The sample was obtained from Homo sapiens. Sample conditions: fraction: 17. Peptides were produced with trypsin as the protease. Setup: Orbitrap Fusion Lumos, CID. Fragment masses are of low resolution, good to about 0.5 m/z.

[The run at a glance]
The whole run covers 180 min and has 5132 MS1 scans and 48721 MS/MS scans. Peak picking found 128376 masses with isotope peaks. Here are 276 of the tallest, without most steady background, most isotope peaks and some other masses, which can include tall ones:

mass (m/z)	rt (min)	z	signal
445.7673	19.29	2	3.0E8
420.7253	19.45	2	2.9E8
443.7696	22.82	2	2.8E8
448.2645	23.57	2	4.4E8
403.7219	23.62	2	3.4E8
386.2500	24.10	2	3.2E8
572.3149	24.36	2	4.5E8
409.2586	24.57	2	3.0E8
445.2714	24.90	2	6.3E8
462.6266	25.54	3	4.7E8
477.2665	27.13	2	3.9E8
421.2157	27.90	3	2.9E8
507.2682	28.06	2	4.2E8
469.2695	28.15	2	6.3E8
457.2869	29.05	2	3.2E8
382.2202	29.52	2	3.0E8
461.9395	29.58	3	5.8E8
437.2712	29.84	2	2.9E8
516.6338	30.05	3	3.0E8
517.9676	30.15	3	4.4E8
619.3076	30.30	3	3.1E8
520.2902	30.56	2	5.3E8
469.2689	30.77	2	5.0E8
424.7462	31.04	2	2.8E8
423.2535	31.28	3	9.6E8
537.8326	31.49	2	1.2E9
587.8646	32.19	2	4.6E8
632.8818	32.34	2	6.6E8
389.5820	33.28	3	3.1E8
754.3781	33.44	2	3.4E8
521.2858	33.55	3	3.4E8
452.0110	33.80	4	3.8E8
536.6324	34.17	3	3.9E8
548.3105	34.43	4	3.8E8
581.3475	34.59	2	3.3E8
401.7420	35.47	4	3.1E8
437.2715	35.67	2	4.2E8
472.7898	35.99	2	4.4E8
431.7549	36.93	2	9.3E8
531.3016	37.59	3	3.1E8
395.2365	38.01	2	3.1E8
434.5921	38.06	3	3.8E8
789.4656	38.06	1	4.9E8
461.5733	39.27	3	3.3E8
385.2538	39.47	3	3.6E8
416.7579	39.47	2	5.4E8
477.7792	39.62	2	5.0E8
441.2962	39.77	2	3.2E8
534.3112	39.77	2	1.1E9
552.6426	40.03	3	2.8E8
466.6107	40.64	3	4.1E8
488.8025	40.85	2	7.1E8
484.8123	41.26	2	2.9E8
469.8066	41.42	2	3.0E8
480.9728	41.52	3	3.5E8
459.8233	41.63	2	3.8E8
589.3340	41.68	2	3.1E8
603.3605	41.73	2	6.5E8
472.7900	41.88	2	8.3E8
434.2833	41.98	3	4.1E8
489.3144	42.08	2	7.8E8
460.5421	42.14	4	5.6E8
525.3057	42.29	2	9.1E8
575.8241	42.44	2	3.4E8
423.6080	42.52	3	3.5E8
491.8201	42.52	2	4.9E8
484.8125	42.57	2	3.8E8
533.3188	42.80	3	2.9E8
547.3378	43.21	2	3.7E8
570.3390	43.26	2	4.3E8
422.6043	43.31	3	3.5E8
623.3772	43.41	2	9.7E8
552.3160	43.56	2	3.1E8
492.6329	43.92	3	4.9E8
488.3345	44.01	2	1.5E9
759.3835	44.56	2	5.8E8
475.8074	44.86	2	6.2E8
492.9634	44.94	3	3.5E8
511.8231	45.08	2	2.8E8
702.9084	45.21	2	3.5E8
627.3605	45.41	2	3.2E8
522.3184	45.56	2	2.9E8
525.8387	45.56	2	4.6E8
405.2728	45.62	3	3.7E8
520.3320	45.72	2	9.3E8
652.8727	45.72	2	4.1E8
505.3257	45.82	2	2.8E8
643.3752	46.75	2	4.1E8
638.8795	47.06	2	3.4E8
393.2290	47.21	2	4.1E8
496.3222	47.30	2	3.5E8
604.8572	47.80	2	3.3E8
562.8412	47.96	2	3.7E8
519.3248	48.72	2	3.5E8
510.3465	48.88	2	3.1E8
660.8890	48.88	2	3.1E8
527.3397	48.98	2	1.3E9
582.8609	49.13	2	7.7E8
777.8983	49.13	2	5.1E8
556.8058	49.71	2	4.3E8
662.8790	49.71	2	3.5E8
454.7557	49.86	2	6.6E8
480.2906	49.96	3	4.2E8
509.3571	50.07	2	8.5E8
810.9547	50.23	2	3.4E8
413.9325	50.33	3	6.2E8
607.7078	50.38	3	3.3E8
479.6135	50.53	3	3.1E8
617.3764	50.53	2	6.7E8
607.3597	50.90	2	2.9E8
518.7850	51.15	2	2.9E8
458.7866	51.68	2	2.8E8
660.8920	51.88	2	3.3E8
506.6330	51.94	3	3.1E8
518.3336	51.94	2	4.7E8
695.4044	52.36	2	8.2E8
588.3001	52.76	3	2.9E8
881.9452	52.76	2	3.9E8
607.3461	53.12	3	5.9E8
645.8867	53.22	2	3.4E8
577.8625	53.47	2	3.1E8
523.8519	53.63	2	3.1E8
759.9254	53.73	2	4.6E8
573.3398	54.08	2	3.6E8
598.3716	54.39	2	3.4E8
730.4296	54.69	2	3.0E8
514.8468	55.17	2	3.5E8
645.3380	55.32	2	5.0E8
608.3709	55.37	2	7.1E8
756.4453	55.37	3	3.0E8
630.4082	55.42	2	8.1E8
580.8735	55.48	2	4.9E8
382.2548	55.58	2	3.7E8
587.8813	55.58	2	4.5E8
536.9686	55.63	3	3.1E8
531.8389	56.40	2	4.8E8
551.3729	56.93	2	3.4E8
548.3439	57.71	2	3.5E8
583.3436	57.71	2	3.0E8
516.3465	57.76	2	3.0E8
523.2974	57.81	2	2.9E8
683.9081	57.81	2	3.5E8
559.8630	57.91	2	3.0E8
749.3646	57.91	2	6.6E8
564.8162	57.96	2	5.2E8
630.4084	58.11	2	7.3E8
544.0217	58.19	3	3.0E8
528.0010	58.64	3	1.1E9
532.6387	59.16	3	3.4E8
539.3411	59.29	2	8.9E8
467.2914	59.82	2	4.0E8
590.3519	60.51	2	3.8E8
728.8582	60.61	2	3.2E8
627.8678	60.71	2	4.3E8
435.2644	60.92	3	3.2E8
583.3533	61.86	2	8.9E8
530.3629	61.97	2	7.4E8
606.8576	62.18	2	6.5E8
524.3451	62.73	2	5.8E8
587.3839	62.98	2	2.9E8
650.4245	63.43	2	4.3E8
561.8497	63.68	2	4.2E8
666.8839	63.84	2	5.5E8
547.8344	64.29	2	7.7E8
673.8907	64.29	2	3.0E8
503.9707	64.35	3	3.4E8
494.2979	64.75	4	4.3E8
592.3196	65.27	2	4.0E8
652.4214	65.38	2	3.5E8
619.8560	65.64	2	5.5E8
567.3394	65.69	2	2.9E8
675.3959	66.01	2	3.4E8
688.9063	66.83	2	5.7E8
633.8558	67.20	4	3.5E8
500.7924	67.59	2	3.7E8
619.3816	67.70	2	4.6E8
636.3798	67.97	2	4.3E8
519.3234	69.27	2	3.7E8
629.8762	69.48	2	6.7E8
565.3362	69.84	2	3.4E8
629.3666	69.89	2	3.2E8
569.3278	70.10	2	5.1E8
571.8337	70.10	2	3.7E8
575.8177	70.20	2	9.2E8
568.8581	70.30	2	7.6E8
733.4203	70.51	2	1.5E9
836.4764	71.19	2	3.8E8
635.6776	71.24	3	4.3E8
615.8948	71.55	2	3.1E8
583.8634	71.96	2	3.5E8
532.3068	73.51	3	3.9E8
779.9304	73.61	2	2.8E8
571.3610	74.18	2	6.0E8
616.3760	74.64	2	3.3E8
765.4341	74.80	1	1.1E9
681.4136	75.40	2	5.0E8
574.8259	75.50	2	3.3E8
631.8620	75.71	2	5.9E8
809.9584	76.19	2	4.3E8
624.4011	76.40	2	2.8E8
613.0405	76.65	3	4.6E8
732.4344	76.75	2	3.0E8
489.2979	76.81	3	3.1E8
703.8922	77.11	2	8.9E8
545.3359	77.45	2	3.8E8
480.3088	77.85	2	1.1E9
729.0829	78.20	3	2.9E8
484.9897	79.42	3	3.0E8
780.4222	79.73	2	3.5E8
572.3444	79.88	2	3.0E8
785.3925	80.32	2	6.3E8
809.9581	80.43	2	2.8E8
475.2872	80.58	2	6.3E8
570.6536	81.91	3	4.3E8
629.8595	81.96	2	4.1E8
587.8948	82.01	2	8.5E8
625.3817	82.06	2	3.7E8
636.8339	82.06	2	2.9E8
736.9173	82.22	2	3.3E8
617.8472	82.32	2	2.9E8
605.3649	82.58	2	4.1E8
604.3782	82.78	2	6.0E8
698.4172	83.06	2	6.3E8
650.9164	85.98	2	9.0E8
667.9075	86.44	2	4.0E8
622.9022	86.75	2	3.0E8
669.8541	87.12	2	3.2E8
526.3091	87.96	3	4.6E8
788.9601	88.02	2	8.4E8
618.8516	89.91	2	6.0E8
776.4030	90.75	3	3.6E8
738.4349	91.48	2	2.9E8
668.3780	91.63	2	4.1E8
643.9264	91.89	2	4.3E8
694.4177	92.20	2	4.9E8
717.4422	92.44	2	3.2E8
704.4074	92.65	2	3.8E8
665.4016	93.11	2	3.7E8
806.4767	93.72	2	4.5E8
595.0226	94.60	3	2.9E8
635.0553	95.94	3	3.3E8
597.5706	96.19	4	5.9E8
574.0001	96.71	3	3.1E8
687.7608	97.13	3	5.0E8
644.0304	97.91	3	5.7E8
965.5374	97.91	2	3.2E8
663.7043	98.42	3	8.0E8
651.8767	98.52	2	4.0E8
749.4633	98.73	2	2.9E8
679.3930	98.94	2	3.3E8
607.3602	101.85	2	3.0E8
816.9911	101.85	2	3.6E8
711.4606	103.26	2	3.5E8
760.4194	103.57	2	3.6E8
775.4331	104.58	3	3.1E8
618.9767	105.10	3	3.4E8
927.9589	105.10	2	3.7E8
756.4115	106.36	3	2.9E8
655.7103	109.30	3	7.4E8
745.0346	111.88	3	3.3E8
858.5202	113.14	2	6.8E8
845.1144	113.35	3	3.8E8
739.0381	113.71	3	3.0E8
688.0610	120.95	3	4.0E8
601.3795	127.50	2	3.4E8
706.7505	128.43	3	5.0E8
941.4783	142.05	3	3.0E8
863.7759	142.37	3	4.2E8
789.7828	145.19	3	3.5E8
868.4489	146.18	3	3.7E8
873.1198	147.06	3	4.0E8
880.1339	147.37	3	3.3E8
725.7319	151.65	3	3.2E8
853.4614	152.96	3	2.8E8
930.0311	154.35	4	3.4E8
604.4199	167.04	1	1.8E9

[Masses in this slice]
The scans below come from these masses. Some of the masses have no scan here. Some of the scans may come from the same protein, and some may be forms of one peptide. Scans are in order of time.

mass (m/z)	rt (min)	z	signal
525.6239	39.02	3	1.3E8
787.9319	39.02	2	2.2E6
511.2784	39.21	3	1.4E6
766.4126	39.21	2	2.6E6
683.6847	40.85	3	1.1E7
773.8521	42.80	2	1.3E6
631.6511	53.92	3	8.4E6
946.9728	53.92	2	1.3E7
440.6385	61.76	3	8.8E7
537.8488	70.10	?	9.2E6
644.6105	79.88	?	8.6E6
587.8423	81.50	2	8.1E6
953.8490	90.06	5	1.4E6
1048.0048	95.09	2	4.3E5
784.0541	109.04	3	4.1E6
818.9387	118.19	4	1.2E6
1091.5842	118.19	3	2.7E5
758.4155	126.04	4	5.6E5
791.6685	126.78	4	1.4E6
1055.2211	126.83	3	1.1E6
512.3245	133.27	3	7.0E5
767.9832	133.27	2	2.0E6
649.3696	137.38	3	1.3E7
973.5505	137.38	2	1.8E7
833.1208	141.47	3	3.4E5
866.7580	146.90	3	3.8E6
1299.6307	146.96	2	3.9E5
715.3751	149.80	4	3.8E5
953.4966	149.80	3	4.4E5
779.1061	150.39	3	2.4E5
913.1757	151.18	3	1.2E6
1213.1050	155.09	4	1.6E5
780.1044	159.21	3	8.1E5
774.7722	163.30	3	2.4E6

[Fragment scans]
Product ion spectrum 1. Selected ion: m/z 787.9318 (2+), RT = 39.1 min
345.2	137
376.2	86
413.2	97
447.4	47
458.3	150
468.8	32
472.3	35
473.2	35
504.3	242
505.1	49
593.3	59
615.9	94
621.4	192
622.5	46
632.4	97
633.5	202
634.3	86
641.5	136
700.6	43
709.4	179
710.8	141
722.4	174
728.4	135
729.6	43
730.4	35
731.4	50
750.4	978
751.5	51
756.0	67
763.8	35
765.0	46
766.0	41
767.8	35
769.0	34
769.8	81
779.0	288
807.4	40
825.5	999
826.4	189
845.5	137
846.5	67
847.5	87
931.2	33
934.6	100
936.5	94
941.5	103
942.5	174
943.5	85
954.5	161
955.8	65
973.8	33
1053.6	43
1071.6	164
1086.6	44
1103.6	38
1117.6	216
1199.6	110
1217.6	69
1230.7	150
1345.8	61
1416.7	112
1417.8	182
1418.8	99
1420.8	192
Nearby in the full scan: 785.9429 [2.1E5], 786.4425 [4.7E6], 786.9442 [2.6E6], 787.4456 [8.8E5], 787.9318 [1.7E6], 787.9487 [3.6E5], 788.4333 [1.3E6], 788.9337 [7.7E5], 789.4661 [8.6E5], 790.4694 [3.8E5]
Fragment assignments: 376.2 y1 | 447.4 y2 | 504.3 y3 | 641.5 y4 | 728.4 y5 | 825.5 y6 | 413.2 y6++ | 954.5 y7 | 1117.6 y8 | 1230.7 y9 | 615.9 y9++ | 345.2 b1 | 458.3 b2 | 621.4 b3 | 750.4 b4 | 847.5 b5 | 934.6 b6 | 1071.6 b7 | 1199.6 b9 | 807.4 y6-H2O | 936.5 y7-H2O | 468.8 y7-H2O++ | 1053.6 b7-H2O | 593.3 a3 | 722.4 a4 | 779.0 parent-H2O++ | 622.5 b3 iso1 | 729.6 y5 iso1 | 751.5 b4 iso1 | 826.4 y6 iso1
Plausible peptides:
- (+229.16)-DLYEPSHGAK(+229.16), probability 99%

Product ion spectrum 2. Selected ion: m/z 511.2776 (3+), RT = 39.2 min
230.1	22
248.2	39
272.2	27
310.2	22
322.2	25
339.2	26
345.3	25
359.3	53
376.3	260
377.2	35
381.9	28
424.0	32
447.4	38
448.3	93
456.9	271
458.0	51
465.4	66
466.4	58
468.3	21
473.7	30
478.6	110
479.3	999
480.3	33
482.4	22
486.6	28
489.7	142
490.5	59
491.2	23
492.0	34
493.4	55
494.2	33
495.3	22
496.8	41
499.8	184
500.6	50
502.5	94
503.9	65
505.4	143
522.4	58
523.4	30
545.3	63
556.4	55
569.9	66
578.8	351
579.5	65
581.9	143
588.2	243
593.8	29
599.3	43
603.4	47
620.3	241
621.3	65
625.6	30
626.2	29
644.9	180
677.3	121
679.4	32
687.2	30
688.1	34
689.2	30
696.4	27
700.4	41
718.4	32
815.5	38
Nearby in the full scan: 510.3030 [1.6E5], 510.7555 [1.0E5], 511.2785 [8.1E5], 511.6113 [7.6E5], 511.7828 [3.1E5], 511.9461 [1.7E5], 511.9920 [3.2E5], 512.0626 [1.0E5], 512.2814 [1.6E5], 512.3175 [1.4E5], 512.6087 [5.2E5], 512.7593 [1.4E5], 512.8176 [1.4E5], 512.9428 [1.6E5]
Fragment assignments: 376.3 y1 | 718.4 y4 | 815.5 y5 | 456.9 y6++ | 620.3 b3 | 578.8 b8++ | 448.3 y6-NH3++ or y6-H2O++ | 377.2 y1 iso1 | 621.3 b3 iso1
Plausible peptides:
- (+229.16)-EM(+15.99)NPPDNIK(+229.16), probability 99%

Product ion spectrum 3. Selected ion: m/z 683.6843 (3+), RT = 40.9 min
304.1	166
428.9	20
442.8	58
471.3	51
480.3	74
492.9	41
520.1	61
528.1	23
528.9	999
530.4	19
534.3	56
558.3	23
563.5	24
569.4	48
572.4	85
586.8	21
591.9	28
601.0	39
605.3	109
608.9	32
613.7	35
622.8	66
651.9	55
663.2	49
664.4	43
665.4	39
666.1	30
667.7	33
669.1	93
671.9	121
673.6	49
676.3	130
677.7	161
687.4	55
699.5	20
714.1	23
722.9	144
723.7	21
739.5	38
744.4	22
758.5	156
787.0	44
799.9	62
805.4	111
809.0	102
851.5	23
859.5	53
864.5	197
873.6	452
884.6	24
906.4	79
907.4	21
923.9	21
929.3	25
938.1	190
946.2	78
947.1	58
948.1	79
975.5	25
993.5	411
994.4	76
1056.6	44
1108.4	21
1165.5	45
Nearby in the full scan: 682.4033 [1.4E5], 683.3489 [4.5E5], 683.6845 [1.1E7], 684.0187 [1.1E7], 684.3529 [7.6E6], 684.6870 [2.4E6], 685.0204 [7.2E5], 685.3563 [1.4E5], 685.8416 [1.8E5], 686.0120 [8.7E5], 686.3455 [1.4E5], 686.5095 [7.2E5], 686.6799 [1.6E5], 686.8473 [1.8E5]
Fragment assignments: 304.1 y2 | 534.3 y4 | 605.3 y5 | 676.3 y6 | 805.4 y7 | 906.4 y8 | 993.5 y9 | 1108.4 y10 | 1165.5 y11 | 699.5 b4 | 884.6 b6 | 442.8 b6++ | 1056.6 b8 | 528.9 b8++ | 572.4 b9++ | 622.8 b10++ | 687.4 b11++ | 722.9 b12++ | 758.5 b13++ | 809.0 b14++ | 873.6 b15++ | 938.1 b16++ | 975.5 y9-H2O | 569.4 b3-NH3 | 739.5 b5-NH3 | 864.5 b15-H2O++ | 677.7 parent-H2O+++ | 907.4 y8 iso1 | 994.4 y9 iso1
Plausible peptides:
- (+229.16)-RLSLGQGDSTEAATEER, probability 99%

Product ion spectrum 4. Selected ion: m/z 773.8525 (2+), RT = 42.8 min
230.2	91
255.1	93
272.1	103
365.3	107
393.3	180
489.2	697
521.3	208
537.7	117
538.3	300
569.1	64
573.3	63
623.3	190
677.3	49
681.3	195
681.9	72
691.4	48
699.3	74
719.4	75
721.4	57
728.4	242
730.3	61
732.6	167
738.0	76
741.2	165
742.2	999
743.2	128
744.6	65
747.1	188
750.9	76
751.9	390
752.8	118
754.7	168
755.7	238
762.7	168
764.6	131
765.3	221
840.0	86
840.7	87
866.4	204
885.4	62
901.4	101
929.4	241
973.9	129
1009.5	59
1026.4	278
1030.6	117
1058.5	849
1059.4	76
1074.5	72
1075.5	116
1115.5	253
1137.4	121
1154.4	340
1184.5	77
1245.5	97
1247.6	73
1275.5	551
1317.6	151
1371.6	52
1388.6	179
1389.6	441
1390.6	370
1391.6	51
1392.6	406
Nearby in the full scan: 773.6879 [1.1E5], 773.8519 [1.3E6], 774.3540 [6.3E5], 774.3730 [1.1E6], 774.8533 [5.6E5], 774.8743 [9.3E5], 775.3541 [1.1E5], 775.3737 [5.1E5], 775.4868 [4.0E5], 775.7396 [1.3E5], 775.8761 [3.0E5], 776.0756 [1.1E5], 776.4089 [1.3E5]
Fragment assignments: 272.1 y2 | 489.2 y4 | 866.4 y7 | 1026.4 y8 | 1154.4 y9 | 393.3 b1 | 521.3 b2 | 681.3 b3 | 929.4 b5 | 1058.5 b6 | 1115.5 b7 | 1275.5 b8 | 255.1 y2-NH3 | 1009.5 y8-NH3 | 1137.4 y9-NH3 | 365.3 a1 | 1247.6 a8 | 765.3 y6 or b4-NH3 | 1059.4 b6 iso1
Plausible peptides:
- (+229.16)-YQC(+57.02)TFEGC(+57.02)PR, probability 99%

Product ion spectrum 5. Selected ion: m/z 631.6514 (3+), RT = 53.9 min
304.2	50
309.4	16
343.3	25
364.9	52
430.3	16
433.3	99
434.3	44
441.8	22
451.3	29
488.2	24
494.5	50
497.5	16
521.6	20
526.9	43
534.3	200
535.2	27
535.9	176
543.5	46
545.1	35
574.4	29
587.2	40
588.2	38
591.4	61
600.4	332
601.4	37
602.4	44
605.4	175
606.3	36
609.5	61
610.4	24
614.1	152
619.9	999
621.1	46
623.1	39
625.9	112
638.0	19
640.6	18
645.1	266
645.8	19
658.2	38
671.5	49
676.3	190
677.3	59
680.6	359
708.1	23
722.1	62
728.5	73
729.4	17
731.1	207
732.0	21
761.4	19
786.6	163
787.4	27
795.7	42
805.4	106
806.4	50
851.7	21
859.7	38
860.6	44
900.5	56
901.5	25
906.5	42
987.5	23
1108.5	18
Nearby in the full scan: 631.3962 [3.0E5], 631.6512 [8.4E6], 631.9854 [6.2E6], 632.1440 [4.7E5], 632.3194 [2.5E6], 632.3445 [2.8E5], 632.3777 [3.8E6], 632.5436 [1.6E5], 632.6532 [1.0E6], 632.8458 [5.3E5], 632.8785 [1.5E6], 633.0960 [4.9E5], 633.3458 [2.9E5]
Relative to scan 3, this peptide measures about 156.10 Da lighter. Recurring here: that scan's y2, y4, y5, y6, y7, y8 and y10. Moved by the same mass, divided by the ion's charge: that scan's b4 to 543.5 (b3 here), b6 to 728.5 (b5 here), b8 to 900.5 (b7 here), b11++ to 609.5 (b10++ here), b12++ to 645.1 (b11++ here).
Fragment assignments: 304.2 y2 | 433.3 y3 | 534.3 y4 | 605.4 y5 | 676.3 y6 | 805.4 y7 | 906.5 y8 | 1108.5 y10 | 343.3 b1 | 430.3 b2 | 543.5 b3 | 600.4 b4 | 728.5 b5 | 900.5 b7 | 987.5 b8 | 609.5 b10++ | 645.1 b11++ | 680.6 b12++ | 731.1 b13++ | 535.9 b9-H2O++ | 786.6 b14-H2O++ | 625.9 parent-H2O+++ | 535.2 y4 iso1 | 601.4 b4 iso1 | 606.3 y5 iso1 | 677.3 y6 iso1 | 729.4 b5 iso1 | 806.4 y7 iso1 | 901.5 b7 iso1
Plausible peptides:
- (+229.16)-LSLGQGDSTEAATEER, probability 99%

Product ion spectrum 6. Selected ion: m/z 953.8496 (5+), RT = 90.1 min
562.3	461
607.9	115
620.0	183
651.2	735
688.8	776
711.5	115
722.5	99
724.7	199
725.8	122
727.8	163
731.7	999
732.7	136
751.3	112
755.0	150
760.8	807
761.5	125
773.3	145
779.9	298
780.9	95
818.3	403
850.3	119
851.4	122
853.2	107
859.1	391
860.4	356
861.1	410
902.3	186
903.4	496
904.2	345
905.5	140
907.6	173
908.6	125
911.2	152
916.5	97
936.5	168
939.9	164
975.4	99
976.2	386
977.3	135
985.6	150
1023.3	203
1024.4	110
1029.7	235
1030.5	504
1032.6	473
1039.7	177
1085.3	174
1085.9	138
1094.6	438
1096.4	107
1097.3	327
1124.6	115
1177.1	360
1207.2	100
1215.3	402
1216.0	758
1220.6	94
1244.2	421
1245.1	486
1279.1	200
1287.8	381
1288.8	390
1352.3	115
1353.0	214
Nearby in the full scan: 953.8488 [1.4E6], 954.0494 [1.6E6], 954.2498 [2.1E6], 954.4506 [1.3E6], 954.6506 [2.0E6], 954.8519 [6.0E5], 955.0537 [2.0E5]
Fragment assignments: 620.0 y9++ | 727.8 y11++ | 907.6 y14++ | 1029.7 y16++ | 1244.2 y20++ | 1287.8 y21++ | 859.1 y21+++ | 1352.3 y22++ | 985.6 b5 | 724.7 b9++ | 911.2 b12++ | 1220.6 y9-H2O | 562.3 y8++ or b6++
Plausible peptides:
- (+229.16)-LK(+229.16)DLGHPVEEEDELESGDQEDEDDESEDPGK(+229.16)DLDHI, probability 90%

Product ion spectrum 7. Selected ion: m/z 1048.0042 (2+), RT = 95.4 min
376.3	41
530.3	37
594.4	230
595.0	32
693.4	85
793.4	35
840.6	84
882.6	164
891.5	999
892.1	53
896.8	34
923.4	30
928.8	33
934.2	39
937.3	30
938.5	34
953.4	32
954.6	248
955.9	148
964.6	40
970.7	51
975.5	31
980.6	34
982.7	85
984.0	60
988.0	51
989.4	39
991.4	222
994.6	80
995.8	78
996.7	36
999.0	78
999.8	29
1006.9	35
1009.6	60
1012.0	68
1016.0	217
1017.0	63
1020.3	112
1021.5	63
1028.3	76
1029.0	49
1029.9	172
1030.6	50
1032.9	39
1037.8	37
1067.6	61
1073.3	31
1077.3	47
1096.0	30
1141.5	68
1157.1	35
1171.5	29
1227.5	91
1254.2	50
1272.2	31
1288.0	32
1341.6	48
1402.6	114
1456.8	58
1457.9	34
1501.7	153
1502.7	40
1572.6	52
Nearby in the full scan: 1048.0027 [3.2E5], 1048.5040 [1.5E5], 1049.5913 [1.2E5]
Fragment assignments: 376.3 y1 | 594.4 y3 | 693.4 y4 | 840.6 y5 | 954.6 y6 | 1067.6 y7 | 1341.6 y9 | 1456.8 y10 | 793.4 y11++ | 891.5 y13++ | 955.9 y14++ | 991.4 y15++ | 1028.3 b9 | 1141.5 b10 | 1402.6 b12 | 1501.7 b13 | 1572.6 b14 | 882.6 y13-H2O++ | 982.7 y15-H2O++ | 1227.5 a11 or y8 | 1457.9 y10 iso1 | 1502.7 b13 iso1
Plausible peptides:
- (+42.01)-AAEPVEDNC(+57.02)INFVAM(+15.99)K(+229.16), probability 99%

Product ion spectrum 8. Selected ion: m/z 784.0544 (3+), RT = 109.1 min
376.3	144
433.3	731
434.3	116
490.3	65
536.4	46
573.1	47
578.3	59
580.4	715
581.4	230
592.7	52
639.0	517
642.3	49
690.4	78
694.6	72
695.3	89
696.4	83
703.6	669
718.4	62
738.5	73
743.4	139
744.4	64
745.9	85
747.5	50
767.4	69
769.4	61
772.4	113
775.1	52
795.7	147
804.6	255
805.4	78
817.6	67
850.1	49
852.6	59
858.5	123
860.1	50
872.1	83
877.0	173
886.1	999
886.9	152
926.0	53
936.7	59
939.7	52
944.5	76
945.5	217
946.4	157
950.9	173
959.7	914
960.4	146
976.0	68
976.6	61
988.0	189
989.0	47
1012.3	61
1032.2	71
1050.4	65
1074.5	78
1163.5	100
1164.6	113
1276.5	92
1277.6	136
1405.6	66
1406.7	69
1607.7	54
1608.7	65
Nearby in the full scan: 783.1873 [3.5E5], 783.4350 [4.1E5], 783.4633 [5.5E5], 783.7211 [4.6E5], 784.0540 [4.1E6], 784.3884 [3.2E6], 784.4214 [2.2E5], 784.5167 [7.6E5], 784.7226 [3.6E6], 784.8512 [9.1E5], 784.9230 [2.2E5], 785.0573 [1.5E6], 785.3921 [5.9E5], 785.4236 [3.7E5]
Fragment assignments: 376.3 y1 | 433.3 y2 | 580.4 y3 | 743.4 y4 | 858.5 y5 | 945.5 y6 | 1074.5 y7 | 490.3 b2 | 690.4 b4 | 1163.5 b8 | 1276.5 b9 | 639.0 b9++ | 1405.6 b10 | 703.6 b10++ | 1607.7 b12 | 804.6 b12++ | 886.1 b13++ | 959.7 b14++ | 642.3 y9-H2O++ | 877.0 b13-H2O++ | 950.9 b14-H2O++ or b14-NH3++ | 434.3 y2 iso1 | 581.4 y3 iso1 | 744.4 y4 iso1 | 946.4 y6 iso1 | 1406.7 b10 iso1 | 1608.7 b12 iso1
Plausible peptides:
- (+229.16)-FIAEDDENLESDYFGK(+229.16), probability 99%

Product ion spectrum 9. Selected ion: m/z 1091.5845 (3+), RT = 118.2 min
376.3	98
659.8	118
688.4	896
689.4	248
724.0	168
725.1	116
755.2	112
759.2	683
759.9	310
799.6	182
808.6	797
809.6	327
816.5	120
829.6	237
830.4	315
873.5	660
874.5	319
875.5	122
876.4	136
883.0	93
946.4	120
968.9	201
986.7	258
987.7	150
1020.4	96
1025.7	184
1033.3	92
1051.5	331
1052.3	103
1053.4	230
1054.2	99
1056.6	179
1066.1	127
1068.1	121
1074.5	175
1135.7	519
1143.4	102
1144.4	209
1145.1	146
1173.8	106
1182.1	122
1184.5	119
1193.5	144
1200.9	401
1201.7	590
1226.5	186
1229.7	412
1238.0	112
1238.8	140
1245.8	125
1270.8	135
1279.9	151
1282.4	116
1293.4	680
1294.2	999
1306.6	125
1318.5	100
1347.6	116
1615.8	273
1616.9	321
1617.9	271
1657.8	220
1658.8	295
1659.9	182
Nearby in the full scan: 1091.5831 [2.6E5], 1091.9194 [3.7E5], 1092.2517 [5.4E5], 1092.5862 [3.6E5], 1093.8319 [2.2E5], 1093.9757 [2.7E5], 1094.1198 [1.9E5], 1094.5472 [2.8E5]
Fragment assignments: 376.3 y1 | 688.4 y4 | 816.5 y5 | 873.5 y6 | 986.7 y7 | 1657.8 y14 | 829.6 y14++ | 1229.7 b9 | 759.2 b12++ | 1615.8 b13 | 808.6 b13++ | 1051.5 b18++ | 1144.4 b20++ | 1200.9 b21++ | 1293.4 b23++ | 1201.7 a9 | 799.6 b13-H2O++ or y5-NH3 | 689.4 y4 iso1 | 874.5 y6 iso1 | 987.7 y7 iso1 | 1616.9 b13 iso1
Plausible peptides:
- (+229.16)-IRAEAMQEASEAVPSGMLSVLGQPQSK(+229.16), probability 90%

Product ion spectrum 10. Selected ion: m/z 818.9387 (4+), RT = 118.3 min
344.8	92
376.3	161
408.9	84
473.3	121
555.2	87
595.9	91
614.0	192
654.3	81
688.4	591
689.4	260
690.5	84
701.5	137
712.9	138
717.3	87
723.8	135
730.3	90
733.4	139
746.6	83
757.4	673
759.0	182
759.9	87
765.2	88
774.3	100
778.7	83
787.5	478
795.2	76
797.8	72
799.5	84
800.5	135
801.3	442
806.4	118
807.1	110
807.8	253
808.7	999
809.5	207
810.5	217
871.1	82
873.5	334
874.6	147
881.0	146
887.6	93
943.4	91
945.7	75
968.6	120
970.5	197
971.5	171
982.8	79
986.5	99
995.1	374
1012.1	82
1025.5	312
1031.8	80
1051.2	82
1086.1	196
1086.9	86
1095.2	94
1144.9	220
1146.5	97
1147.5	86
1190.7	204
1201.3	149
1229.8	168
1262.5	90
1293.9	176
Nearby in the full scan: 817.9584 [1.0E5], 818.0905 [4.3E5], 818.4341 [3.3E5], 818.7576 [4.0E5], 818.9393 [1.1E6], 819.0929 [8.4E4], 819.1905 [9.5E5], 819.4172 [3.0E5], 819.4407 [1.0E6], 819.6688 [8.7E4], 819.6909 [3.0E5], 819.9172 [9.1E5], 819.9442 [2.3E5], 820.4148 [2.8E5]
Same neutral mass as scan 9, in a different charge state and at about the same time. Recurring here: that scan's b12++, b13++, b18++, y1, y4, y6 and y7.
Fragment assignments: 376.3 y1 | 688.4 y4 | 344.8 y4++ | 408.9 y5++ | 873.5 y6 | 986.5 y7 | 759.0 b12++ | 808.7 b13++ | 1051.2 b18++ | 968.6 y7-H2O | 799.5 y5-NH3 or b13-H2O++ | 689.4 y4 iso1 | 874.6 y6 iso1
Plausible peptides:
- (+229.16)-IRAEAMQEASEAVPSGMLSVLGQPQSK(+229.16), probability 90%

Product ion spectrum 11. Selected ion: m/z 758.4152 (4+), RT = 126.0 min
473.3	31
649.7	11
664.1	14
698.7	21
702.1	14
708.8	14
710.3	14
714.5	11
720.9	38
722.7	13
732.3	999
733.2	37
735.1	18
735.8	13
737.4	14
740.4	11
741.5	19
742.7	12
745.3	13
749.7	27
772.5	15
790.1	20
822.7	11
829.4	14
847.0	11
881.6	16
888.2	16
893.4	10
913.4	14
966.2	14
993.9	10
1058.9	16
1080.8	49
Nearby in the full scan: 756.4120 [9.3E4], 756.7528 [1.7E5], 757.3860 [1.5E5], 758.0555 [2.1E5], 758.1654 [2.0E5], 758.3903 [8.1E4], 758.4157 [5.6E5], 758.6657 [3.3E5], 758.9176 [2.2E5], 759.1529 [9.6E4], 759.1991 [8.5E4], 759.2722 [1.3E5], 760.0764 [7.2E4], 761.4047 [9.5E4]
Fragment assignments: no ion series assigned
Plausible peptides: not identified

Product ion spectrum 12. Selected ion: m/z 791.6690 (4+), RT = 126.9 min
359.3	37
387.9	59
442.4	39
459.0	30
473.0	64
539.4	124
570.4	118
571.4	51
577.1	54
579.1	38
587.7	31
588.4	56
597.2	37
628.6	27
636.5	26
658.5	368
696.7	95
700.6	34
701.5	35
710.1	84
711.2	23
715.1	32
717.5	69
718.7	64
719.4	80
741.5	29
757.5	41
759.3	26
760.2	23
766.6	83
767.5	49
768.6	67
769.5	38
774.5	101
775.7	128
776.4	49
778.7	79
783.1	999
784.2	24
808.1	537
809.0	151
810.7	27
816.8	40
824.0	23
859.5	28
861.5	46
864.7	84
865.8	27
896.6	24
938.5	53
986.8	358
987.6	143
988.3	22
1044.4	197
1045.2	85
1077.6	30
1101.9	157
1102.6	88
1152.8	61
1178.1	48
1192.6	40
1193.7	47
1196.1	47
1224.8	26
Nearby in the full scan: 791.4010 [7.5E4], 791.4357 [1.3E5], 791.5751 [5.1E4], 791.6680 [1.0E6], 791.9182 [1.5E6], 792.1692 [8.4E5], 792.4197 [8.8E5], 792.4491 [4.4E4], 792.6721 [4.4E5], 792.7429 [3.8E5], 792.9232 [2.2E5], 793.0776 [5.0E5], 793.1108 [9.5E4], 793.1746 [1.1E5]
Fragment assignments: 808.1 y11++ | 864.7 y12++ | 986.8 y14++ | 658.5 y14+++ | 1044.4 y15++ | 696.7 y15+++ | 1101.9 y16++ | 442.4 b2 | 570.4 b3 | 774.5 b5 | 861.5 b6 | 1077.6 b8 | 1192.6 b9 | 775.7 b12++ | 824.0 b13++ | 710.1 b11-H2O++ | 766.6 b12-H2O++ | 539.4 b8++ or y11+++
Plausible peptides:
- (+229.16)-IVQFGSTDDPFLPWK(+229.16)EQQEVADR, probability 99%

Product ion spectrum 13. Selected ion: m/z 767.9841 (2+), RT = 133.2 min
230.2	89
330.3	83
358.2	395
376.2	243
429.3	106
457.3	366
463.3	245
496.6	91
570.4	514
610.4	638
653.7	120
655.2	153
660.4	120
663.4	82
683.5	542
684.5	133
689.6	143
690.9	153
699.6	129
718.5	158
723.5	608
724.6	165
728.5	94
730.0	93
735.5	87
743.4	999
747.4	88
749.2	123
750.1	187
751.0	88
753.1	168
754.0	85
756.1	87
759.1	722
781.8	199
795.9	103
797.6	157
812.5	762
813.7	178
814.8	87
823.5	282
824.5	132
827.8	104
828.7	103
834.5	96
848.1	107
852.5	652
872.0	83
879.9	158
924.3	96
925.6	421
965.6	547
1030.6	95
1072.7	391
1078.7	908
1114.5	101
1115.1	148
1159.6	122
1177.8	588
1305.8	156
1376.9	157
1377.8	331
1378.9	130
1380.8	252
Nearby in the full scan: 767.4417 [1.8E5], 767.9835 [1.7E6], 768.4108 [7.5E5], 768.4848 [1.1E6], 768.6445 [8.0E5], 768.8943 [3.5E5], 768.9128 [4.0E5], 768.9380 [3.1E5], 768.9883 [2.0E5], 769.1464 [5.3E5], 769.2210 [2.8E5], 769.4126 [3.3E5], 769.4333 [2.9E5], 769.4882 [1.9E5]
Fragment assignments: 376.2 y1 | 463.3 y2 | 610.4 y3 | 723.5 y4 | 852.5 y5 | 965.6 y6 | 1078.7 y7 | 1177.8 y8 | 358.2 b1 | 457.3 b2 | 570.4 b3 | 683.5 b4 | 812.5 b5 | 925.6 b6 | 1072.7 b7 | 1159.6 b8 | 834.5 y5-H2O | 330.3 a1 | 429.3 a2 | 759.1 parent-H2O++ | 684.5 b4 iso1 | 724.6 y4 iso1 | 813.7 b5 iso1
Plausible peptides:
- (+229.16)-QVLLEIFSK(+229.16), probability 99%

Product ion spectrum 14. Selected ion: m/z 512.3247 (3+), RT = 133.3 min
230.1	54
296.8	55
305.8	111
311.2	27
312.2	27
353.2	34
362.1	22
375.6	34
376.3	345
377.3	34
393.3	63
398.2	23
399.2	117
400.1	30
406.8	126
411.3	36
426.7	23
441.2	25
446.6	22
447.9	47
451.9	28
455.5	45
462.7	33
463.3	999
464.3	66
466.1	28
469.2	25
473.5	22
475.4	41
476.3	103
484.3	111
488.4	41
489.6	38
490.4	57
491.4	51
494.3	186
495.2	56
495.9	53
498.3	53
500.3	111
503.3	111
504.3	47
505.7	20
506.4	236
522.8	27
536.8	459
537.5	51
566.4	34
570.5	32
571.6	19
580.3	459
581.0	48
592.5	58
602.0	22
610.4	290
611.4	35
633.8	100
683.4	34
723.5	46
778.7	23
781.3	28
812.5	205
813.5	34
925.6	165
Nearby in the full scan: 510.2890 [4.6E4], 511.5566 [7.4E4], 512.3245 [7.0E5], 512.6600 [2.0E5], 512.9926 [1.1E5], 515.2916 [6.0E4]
Same neutral mass as scan 13, at another charge and at about the same time. Recurring here: scan 13's b3, b5, b6, y1, y2, y3 and y4.
Fragment assignments: 376.3 y1 | 463.3 y2 | 610.4 y3 | 305.8 y3++ | 723.5 y4 | 570.5 b3 | 812.5 b5 | 406.8 b5++ | 925.6 b6 | 536.8 b7++ | 580.3 b8++ | 506.4 parent-H2O+++ | 377.3 y1 iso1 | 464.3 y2 iso1 | 611.4 y3 iso1 | 813.5 b5 iso1
Plausible peptides:
- (+229.16)-QVLLEIFSK(+229.16), probability 99%

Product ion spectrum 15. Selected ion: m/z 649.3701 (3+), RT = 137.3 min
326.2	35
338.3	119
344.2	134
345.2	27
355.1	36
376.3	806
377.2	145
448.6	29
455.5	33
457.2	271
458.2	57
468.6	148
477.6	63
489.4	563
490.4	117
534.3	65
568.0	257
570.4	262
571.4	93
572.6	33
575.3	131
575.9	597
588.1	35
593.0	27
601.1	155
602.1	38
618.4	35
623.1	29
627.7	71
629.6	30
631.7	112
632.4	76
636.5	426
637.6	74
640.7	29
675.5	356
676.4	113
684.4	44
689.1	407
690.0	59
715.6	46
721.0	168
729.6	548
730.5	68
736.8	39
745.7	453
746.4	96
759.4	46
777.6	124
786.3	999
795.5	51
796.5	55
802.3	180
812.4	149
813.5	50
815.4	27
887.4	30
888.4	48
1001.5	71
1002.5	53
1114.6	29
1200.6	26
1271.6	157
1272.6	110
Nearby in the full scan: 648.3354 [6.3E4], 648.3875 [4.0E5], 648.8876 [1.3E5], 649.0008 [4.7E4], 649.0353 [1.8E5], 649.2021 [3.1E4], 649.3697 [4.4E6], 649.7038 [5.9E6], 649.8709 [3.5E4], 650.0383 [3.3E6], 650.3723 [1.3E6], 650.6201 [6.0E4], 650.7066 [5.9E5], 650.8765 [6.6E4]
Fragment assignments: 376.3 y1 | 489.4 y2 | 675.5 y3 | 338.3 y3++ | 746.4 y4 | 568.0 y7++ | 631.7 y8++ | 689.1 y9++ | 745.7 y10++ | 802.3 y11++ | 344.2 b3 | 457.2 b4 | 570.4 b5 | 684.4 b6 | 812.4 b7 | 1200.6 b10 | 601.1 b10++ | 1271.6 b11 | 636.5 b11++ | 729.6 b12++ | 786.3 b13++ | 326.2 b3-H2O | 377.2 y1 iso1 | 458.2 b4 iso1 | 490.4 y2 iso1 | 571.4 b5 iso1 | 676.4 y3 iso1 | 813.5 b7 iso1 | 1272.6 b11 iso1
Plausible peptides:
- (+42.01)-STLLINQPQYAWLK(+229.16), probability 99%

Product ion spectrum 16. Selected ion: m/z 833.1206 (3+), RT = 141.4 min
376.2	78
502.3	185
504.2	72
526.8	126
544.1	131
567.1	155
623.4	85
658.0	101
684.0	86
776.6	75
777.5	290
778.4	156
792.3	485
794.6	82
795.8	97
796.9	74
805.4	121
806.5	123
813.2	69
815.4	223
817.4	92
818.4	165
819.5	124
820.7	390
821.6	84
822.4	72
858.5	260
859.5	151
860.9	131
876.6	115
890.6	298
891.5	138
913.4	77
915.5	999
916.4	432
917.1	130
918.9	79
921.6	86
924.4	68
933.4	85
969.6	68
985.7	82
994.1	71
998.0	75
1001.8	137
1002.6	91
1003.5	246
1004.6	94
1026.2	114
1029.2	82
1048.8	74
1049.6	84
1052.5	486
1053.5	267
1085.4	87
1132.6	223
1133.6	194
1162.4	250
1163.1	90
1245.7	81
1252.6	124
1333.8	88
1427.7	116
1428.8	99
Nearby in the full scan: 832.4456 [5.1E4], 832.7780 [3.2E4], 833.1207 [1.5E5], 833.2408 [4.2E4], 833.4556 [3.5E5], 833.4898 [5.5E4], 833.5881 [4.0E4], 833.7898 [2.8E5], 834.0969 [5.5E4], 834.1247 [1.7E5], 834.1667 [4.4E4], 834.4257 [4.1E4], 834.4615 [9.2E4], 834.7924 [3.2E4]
Fragment assignments: 504.2 y4 | 858.5 y7 | 915.5 y8 | 1052.5 y9 | 526.8 y9++ | 1252.6 y11 | 860.9 y15++ | 918.9 y16++ | 1085.4 y19++ | 777.5 b5 | 890.6 b6 | 1003.5 b7 | 1132.6 b8 | 1245.7 b9 | 792.3 b12++ | 820.7 b13++ | 933.4 b15++ | 998.0 b16++ | 1162.4 b19++ | 658.0 b10-H2O++ | 778.4 b5 iso1 | 859.5 y7 iso1 | 891.5 b6 iso1 | 916.4 y8 iso1 | 1004.6 b7 iso1 | 1053.5 y9 iso1 | 1133.6 b8 iso1
Plausible peptides:
- (+229.16)-VLGYDLLELSLHGPQETLDR, probability 99%

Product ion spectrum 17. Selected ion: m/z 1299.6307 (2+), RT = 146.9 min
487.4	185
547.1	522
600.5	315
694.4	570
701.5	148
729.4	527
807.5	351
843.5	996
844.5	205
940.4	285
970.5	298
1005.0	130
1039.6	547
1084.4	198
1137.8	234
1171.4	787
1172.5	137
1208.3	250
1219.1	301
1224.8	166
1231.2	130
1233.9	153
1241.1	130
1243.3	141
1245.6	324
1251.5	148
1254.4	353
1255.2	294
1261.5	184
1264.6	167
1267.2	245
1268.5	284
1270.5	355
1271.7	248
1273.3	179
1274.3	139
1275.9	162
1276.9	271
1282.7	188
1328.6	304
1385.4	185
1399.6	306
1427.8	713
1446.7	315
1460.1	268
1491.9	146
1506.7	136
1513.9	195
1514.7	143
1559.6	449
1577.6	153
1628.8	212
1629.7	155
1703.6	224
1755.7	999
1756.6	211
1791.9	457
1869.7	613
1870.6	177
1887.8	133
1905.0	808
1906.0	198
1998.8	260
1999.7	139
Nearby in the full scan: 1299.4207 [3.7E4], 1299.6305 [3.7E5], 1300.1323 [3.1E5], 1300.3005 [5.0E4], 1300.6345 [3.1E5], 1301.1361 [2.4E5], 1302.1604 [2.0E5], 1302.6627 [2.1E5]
Fragment assignments: 547.1 y4 | 694.4 y5 | 807.5 y6 | 970.5 y7 | 1084.4 y8 | 1171.4 y9 | 1270.5 y10 | 1399.6 y11 | 1559.6 y12 | 1755.7 y14 | 1869.7 y15 | 1998.8 y16 | 487.4 b3 | 600.5 b4 | 729.4 b5 | 843.5 b6 | 940.4 b7 | 1039.6 b8 | 1328.6 b10 | 1427.8 b11 | 1628.8 b13 | 1791.9 b14 | 1905.0 b15 | 1887.8 b15-NH3 | 701.5 a5 | 844.5 b6 iso1 | 1172.5 y9 iso1 | 1271.7 y10 iso1 | 1629.7 b13 iso1 | 1756.6 y14 iso1 | 1870.6 y15 iso1 | 1906.0 b15 iso1 | 1999.7 y16 iso1
Plausible peptides:
- (+229.16)-SLGIENPVC(+57.02)EVSNYLFPDC(+57.02)R, probability 99%

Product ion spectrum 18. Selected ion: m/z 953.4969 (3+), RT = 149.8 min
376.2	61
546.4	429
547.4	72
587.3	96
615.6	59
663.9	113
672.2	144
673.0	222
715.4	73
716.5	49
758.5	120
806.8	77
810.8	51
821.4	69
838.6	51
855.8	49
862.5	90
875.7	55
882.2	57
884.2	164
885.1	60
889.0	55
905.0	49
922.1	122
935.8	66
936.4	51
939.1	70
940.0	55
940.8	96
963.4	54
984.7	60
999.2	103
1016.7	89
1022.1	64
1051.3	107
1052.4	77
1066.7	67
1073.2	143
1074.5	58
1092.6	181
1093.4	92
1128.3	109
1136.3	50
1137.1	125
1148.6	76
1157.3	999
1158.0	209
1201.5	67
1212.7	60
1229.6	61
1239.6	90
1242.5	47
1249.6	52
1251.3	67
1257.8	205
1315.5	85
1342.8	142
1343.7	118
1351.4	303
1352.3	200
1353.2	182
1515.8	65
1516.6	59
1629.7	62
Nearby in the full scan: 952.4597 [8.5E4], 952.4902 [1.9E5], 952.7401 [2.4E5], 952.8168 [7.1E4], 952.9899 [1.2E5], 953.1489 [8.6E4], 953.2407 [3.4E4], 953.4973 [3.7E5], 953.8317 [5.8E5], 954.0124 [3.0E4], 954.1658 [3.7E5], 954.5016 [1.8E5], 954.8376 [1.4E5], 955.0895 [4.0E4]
Fragment assignments: 376.2 y1 | 546.4 y3 | 758.5 y5 | 615.6 y9++ | 672.2 y10++ | 884.2 y13++ | 999.2 y15++ | 1257.8 y19++ | 587.3 b3 | 715.4 b4 | 862.5 b5 | 963.4 b6 | 1092.6 b7 | 1239.6 b8 | 1515.8 b10 | 1629.7 b11 | 1051.3 b15++ | 1157.3 b17++ | 1212.7 y9-NH3 | 1074.5 b7-H2O | 663.9 y10-NH3++ or y10-H2O++ | 547.4 y3 iso1 | 1093.4 b7 iso1 | 1516.6 b10 iso1
Plausible peptides:
- (+229.16)-DIEQFTEFFENPAFRPDGLK(+229.16), probability 99%

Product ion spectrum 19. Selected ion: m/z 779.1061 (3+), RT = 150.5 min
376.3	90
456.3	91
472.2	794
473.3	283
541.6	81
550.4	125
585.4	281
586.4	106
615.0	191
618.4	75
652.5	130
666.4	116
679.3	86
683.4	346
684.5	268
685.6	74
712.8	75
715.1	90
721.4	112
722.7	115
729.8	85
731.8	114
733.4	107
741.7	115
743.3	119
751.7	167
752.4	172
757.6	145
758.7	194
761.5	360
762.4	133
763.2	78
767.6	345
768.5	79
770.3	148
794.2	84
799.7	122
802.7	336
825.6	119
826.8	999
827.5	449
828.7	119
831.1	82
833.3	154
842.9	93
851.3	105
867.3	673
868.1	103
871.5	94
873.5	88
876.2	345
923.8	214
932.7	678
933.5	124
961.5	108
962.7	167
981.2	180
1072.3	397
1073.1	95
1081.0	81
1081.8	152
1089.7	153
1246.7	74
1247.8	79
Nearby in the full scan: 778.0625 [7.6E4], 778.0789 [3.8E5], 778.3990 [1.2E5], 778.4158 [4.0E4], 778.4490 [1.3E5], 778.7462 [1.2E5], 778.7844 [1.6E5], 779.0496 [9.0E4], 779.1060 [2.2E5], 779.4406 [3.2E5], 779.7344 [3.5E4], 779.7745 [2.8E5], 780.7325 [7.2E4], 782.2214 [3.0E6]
Fragment assignments: 472.2 y4 | 585.4 y5 | 833.3 y7 | 961.5 y8 | 1089.7 y9 | 733.4 y12++ | 842.9 y14++ | 456.3 b2 | 652.5 b4 | 799.7 b5 | 1246.7 b9 | 752.4 b11++ | 802.7 b12++ | 876.2 b13++ | 932.7 b14++ | 981.2 b15++ | 1081.0 b17++ | 615.0 b9-H2O++ | 867.3 b13-H2O++ | 1072.3 b17-H2O++ | 473.3 y4 iso1 | 586.4 y5 iso1
Plausible peptides:
- (+229.16)-LLPVFAQTFQQTM(+15.99)LPSIR, probability 99%

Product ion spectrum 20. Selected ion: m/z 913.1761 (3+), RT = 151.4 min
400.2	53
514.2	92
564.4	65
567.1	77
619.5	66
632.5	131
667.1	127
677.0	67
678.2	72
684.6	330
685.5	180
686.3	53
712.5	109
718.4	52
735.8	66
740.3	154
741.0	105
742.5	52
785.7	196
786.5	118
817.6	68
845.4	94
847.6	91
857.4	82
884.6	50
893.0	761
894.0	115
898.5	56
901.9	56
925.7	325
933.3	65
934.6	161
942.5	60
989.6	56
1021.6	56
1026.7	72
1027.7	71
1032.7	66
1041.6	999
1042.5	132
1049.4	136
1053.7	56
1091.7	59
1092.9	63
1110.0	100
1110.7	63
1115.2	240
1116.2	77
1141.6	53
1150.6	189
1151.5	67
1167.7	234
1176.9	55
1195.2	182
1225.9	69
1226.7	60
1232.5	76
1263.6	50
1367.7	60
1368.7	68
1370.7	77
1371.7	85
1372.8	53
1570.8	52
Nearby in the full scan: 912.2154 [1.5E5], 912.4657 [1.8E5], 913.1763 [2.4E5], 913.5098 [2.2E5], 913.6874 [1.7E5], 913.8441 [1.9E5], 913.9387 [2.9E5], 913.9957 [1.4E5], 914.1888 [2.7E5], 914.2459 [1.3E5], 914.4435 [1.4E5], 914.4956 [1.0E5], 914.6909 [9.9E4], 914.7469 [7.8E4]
Fragment assignments: 1367.7 y13 | 684.6 y13++ | 785.7 b5 | 898.5 b6 | 1370.7 b10 | 934.6 b15++ | 1225.9 b21++ | 847.6 y16-H2O++ | 1110.7 b8-NH3 | 925.7 b15-H2O++ | 786.5 b5 iso1
Plausible peptides:
- (+229.16)-SIQQVLQTQDPPATMELAVAVLR, probability 60%

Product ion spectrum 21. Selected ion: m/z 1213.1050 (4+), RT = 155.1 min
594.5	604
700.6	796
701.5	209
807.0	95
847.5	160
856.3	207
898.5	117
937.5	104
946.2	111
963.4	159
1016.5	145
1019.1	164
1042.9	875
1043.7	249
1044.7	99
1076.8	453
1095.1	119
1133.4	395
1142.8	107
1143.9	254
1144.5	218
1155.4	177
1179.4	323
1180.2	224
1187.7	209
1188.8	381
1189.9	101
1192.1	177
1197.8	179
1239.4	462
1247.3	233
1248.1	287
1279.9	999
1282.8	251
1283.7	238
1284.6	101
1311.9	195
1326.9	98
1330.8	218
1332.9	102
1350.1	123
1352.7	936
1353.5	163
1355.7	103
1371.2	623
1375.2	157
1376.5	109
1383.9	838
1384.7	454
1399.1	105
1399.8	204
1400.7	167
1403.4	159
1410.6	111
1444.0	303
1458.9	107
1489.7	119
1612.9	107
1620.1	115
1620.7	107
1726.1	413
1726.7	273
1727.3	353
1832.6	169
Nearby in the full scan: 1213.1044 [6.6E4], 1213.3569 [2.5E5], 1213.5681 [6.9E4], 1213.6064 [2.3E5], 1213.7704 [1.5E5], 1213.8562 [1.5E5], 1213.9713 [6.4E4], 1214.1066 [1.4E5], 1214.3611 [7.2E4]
Fragment assignments: 1187.7 y8 | 1399.8 y10 | 700.6 y10++ | 856.3 y13++ | 937.5 y14++ | 1042.9 y16++ | 1143.9 y18++ | 1179.4 y19++ | 1350.1 y22++ | 963.4 b6 | 847.5 b12++ | 1019.1 b15++ | 1076.8 b16++ | 1133.4 b17++ | 1197.8 b18++ | 1247.3 b19++ | 1282.8 b20++ | 1383.9 b22++ | 1620.1 b26++ | 1726.1 b28++ | 1400.7 y10 iso1
Plausible peptides:
- (+229.16)-REMDSDIETMQQTIEDLEVASDPLYVPDPDPTK(+229.16)FPVNR, probability 90%

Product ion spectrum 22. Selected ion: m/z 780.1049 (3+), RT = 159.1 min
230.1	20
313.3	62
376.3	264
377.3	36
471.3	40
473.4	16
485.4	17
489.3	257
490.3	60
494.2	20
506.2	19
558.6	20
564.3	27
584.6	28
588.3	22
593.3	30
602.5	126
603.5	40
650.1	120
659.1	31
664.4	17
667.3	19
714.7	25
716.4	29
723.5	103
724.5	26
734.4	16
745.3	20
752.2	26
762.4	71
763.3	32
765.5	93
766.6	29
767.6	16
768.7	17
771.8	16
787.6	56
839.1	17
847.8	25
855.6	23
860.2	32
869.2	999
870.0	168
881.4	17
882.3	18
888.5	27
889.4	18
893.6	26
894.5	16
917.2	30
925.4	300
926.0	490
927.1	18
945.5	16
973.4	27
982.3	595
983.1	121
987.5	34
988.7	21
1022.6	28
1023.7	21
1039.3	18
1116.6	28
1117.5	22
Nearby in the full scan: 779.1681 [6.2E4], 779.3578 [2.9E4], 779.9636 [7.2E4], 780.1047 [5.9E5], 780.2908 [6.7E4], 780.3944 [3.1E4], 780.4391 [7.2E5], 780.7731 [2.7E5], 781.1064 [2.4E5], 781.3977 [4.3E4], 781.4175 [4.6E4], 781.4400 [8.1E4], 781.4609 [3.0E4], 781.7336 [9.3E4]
Fragment assignments: 376.3 y1 | 489.3 y2 | 765.5 y4 | 893.6 y5 | 1022.6 y6 | 716.4 b4 | 888.5 b6 | 987.5 b7 | 1116.6 b8 | 659.1 b10++ | 723.5 b11++ | 869.2 b13++ | 925.4 b14++ | 982.3 b15++ | 471.3 y2-H2O | 650.1 b10-H2O++ | 602.5 y3 or b9++ | 490.3 y2 iso1 | 766.6 y4 iso1 | 889.4 b6 iso1 | 894.5 y5 iso1 | 988.7 b7 iso1 | 1023.7 y6 iso1 | 1117.5 b8 iso1
Plausible peptides:
- (+229.16)-M(+15.99)EPLATVESLEQYLLK(+229.16), probability 99%

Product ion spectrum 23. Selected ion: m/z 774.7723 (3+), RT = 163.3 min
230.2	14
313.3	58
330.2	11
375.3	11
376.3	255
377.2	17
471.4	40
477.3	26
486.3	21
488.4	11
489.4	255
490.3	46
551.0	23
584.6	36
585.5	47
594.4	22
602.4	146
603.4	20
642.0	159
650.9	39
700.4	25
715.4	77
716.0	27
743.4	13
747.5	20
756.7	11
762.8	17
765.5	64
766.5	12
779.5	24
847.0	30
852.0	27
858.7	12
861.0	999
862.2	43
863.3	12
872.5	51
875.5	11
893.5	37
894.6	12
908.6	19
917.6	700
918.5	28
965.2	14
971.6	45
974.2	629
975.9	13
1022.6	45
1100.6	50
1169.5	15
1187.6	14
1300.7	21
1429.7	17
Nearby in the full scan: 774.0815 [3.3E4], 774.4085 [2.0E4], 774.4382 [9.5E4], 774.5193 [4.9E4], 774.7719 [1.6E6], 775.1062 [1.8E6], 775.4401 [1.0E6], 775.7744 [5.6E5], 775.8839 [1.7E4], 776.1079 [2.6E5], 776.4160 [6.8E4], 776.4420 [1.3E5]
Against scan 22, the neutral mass is about 16.00 Da lighter. Shared peaks include that scan's y1, y2, y4, y5 and y6. Moved by the same mass, divided by the ion's charge: scan 22's b4 to 700.4, b6 to 872.5, b7 to 971.6, b8 to 1100.6, b10++ to 650.9.
Fragment assignments: 376.3 y1 | 489.4 y2 | 602.4 y3 | 765.5 y4 | 893.5 y5 | 1022.6 y6 | 700.4 b4 | 872.5 b6 | 971.6 b7 | 486.3 b7++ | 1100.6 b8 | 551.0 b8++ | 1187.6 b9 | 594.4 b9++ | 1300.7 b10 | 650.9 b10++ | 1429.7 b11 | 715.4 b11++ | 779.5 b12++ | 861.0 b13++ | 974.2 b15++ | 471.4 y2-H2O | 747.5 y4-H2O | 642.0 b10-H2O++ | 852.0 b13-H2O++ | 377.2 y1 iso1 | 603.4 y3 iso1 | 766.5 y4 iso1 | 894.6 y5 iso1
Plausible peptides:
- (+229.16)-MEPLATVESLEQYLLK(+229.16), probability 99%

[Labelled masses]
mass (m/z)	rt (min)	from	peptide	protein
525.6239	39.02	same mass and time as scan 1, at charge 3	(+229.16)-DLYEPSHGAK(+229.16)	PAPSS1
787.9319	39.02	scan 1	(+229.16)-DLYEPSHGAK(+229.16)	PAPSS1
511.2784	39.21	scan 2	(+229.16)-EM(+15.99)NPPDNIK(+229.16)	IL18
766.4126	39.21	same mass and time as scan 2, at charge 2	(+229.16)-EM(+15.99)NPPDNIK(+229.16)	IL18
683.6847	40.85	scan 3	(+229.16)-RLSLGQGDSTEAATEER	FAM83H
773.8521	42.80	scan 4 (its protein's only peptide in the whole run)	(+229.16)-YQC(+57.02)TFEGC(+57.02)PR	MTF1 (rests on one peptide)
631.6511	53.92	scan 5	(+229.16)-LSLGQGDSTEAATEER	FAM83H
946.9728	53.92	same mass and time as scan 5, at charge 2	(+229.16)-LSLGQGDSTEAATEER	FAM83H
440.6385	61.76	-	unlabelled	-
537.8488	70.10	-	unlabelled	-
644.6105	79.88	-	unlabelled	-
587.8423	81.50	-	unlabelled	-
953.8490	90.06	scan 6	(+229.16)-LK(+229.16)DLGHPVEEEDELESGDQEDEDDESEDPGK(+229.16)DLDHI	USO1
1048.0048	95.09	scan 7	(+42.01)-AAEPVEDNC(+57.02)INFVAM(+15.99)K(+229.16)	IL18
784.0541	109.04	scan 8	(+229.16)-FIAEDDENLESDYFGK(+229.16)	IL18
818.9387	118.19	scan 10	(+229.16)-IRAEAMQEASEAVPSGMLSVLGQPQSK(+229.16)	MCAT
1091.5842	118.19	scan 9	(+229.16)-IRAEAMQEASEAVPSGMLSVLGQPQSK(+229.16)	MCAT
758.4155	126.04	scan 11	unlabelled	-
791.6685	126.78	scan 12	(+229.16)-IVQFGSTDDPFLPWK(+229.16)EQQEVADR	RBBP9
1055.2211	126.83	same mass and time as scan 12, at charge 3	(+229.16)-IVQFGSTDDPFLPWK(+229.16)EQQEVADR	RBBP9
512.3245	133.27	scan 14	(+229.16)-QVLLEIFSK(+229.16)	POLR3E
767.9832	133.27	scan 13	(+229.16)-QVLLEIFSK(+229.16)	POLR3E
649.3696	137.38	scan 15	(+42.01)-STLLINQPQYAWLK(+229.16)	ALDH7A1
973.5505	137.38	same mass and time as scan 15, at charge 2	(+42.01)-STLLINQPQYAWLK(+229.16)	ALDH7A1
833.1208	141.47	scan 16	(+229.16)-VLGYDLLELSLHGPQETLDR	MCAT
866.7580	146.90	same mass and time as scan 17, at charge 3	(+229.16)-SLGIENPVC(+57.02)EVSNYLFPDC(+57.02)R	MCAT
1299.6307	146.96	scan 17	(+229.16)-SLGIENPVC(+57.02)EVSNYLFPDC(+57.02)R	MCAT
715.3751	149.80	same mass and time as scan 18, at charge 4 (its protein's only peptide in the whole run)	(+229.16)-DIEQFTEFFENPAFRPDGLK(+229.16)	ELP3 (rests on one peptide)
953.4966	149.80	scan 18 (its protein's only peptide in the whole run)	(+229.16)-DIEQFTEFFENPAFRPDGLK(+229.16)	ELP3 (rests on one peptide)
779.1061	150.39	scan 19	(+229.16)-LLPVFAQTFQQTM(+15.99)LPSIR	HECTD1
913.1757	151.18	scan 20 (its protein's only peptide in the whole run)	(+229.16)-SIQQVLQTQDPPATMELAVAVLR (uncertain)	PELP1, if the peptide is right (rests on one peptide)
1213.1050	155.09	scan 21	(+229.16)-REMDSDIETMQQTIEDLEVASDPLYVPDPDPTK(+229.16)FPVNR	APPL1
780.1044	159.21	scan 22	(+229.16)-M(+15.99)EPLATVESLEQYLLK(+229.16)	HECTD1
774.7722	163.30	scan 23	(+229.16)-MEPLATVESLEQYLLK(+229.16)	HECTD1

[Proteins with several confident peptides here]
- Scans 2, 7 and 8: 3 peptides of Interleukin-18 (IL18, Q14116). These scans cover residues 2-17, 25-40 and 121-129 of its 193 residues.
- Scans 3 and 5: 2 peptides of Protein FAM83H (FAM83H, Q6ZRV2). These scans cover residues 1001-1017 of its 1179 residues.
- Scans 9, 10, 16 and 17: 3 peptides of Malonyl-CoA-acyl carrier protein transacylase, mitochondrial (MCAT, Q8IVS2). These scans cover residues 97-116, 177-203 and 217-236 of its 390 residues.
- Scans 19, 22 and 23: 2 peptides of E3 ubiquitin-protein ligase HECTD1 (HECTD1, Q9ULT8). These scans cover residues 524-541 and 1022-1037 of its 2610 residues.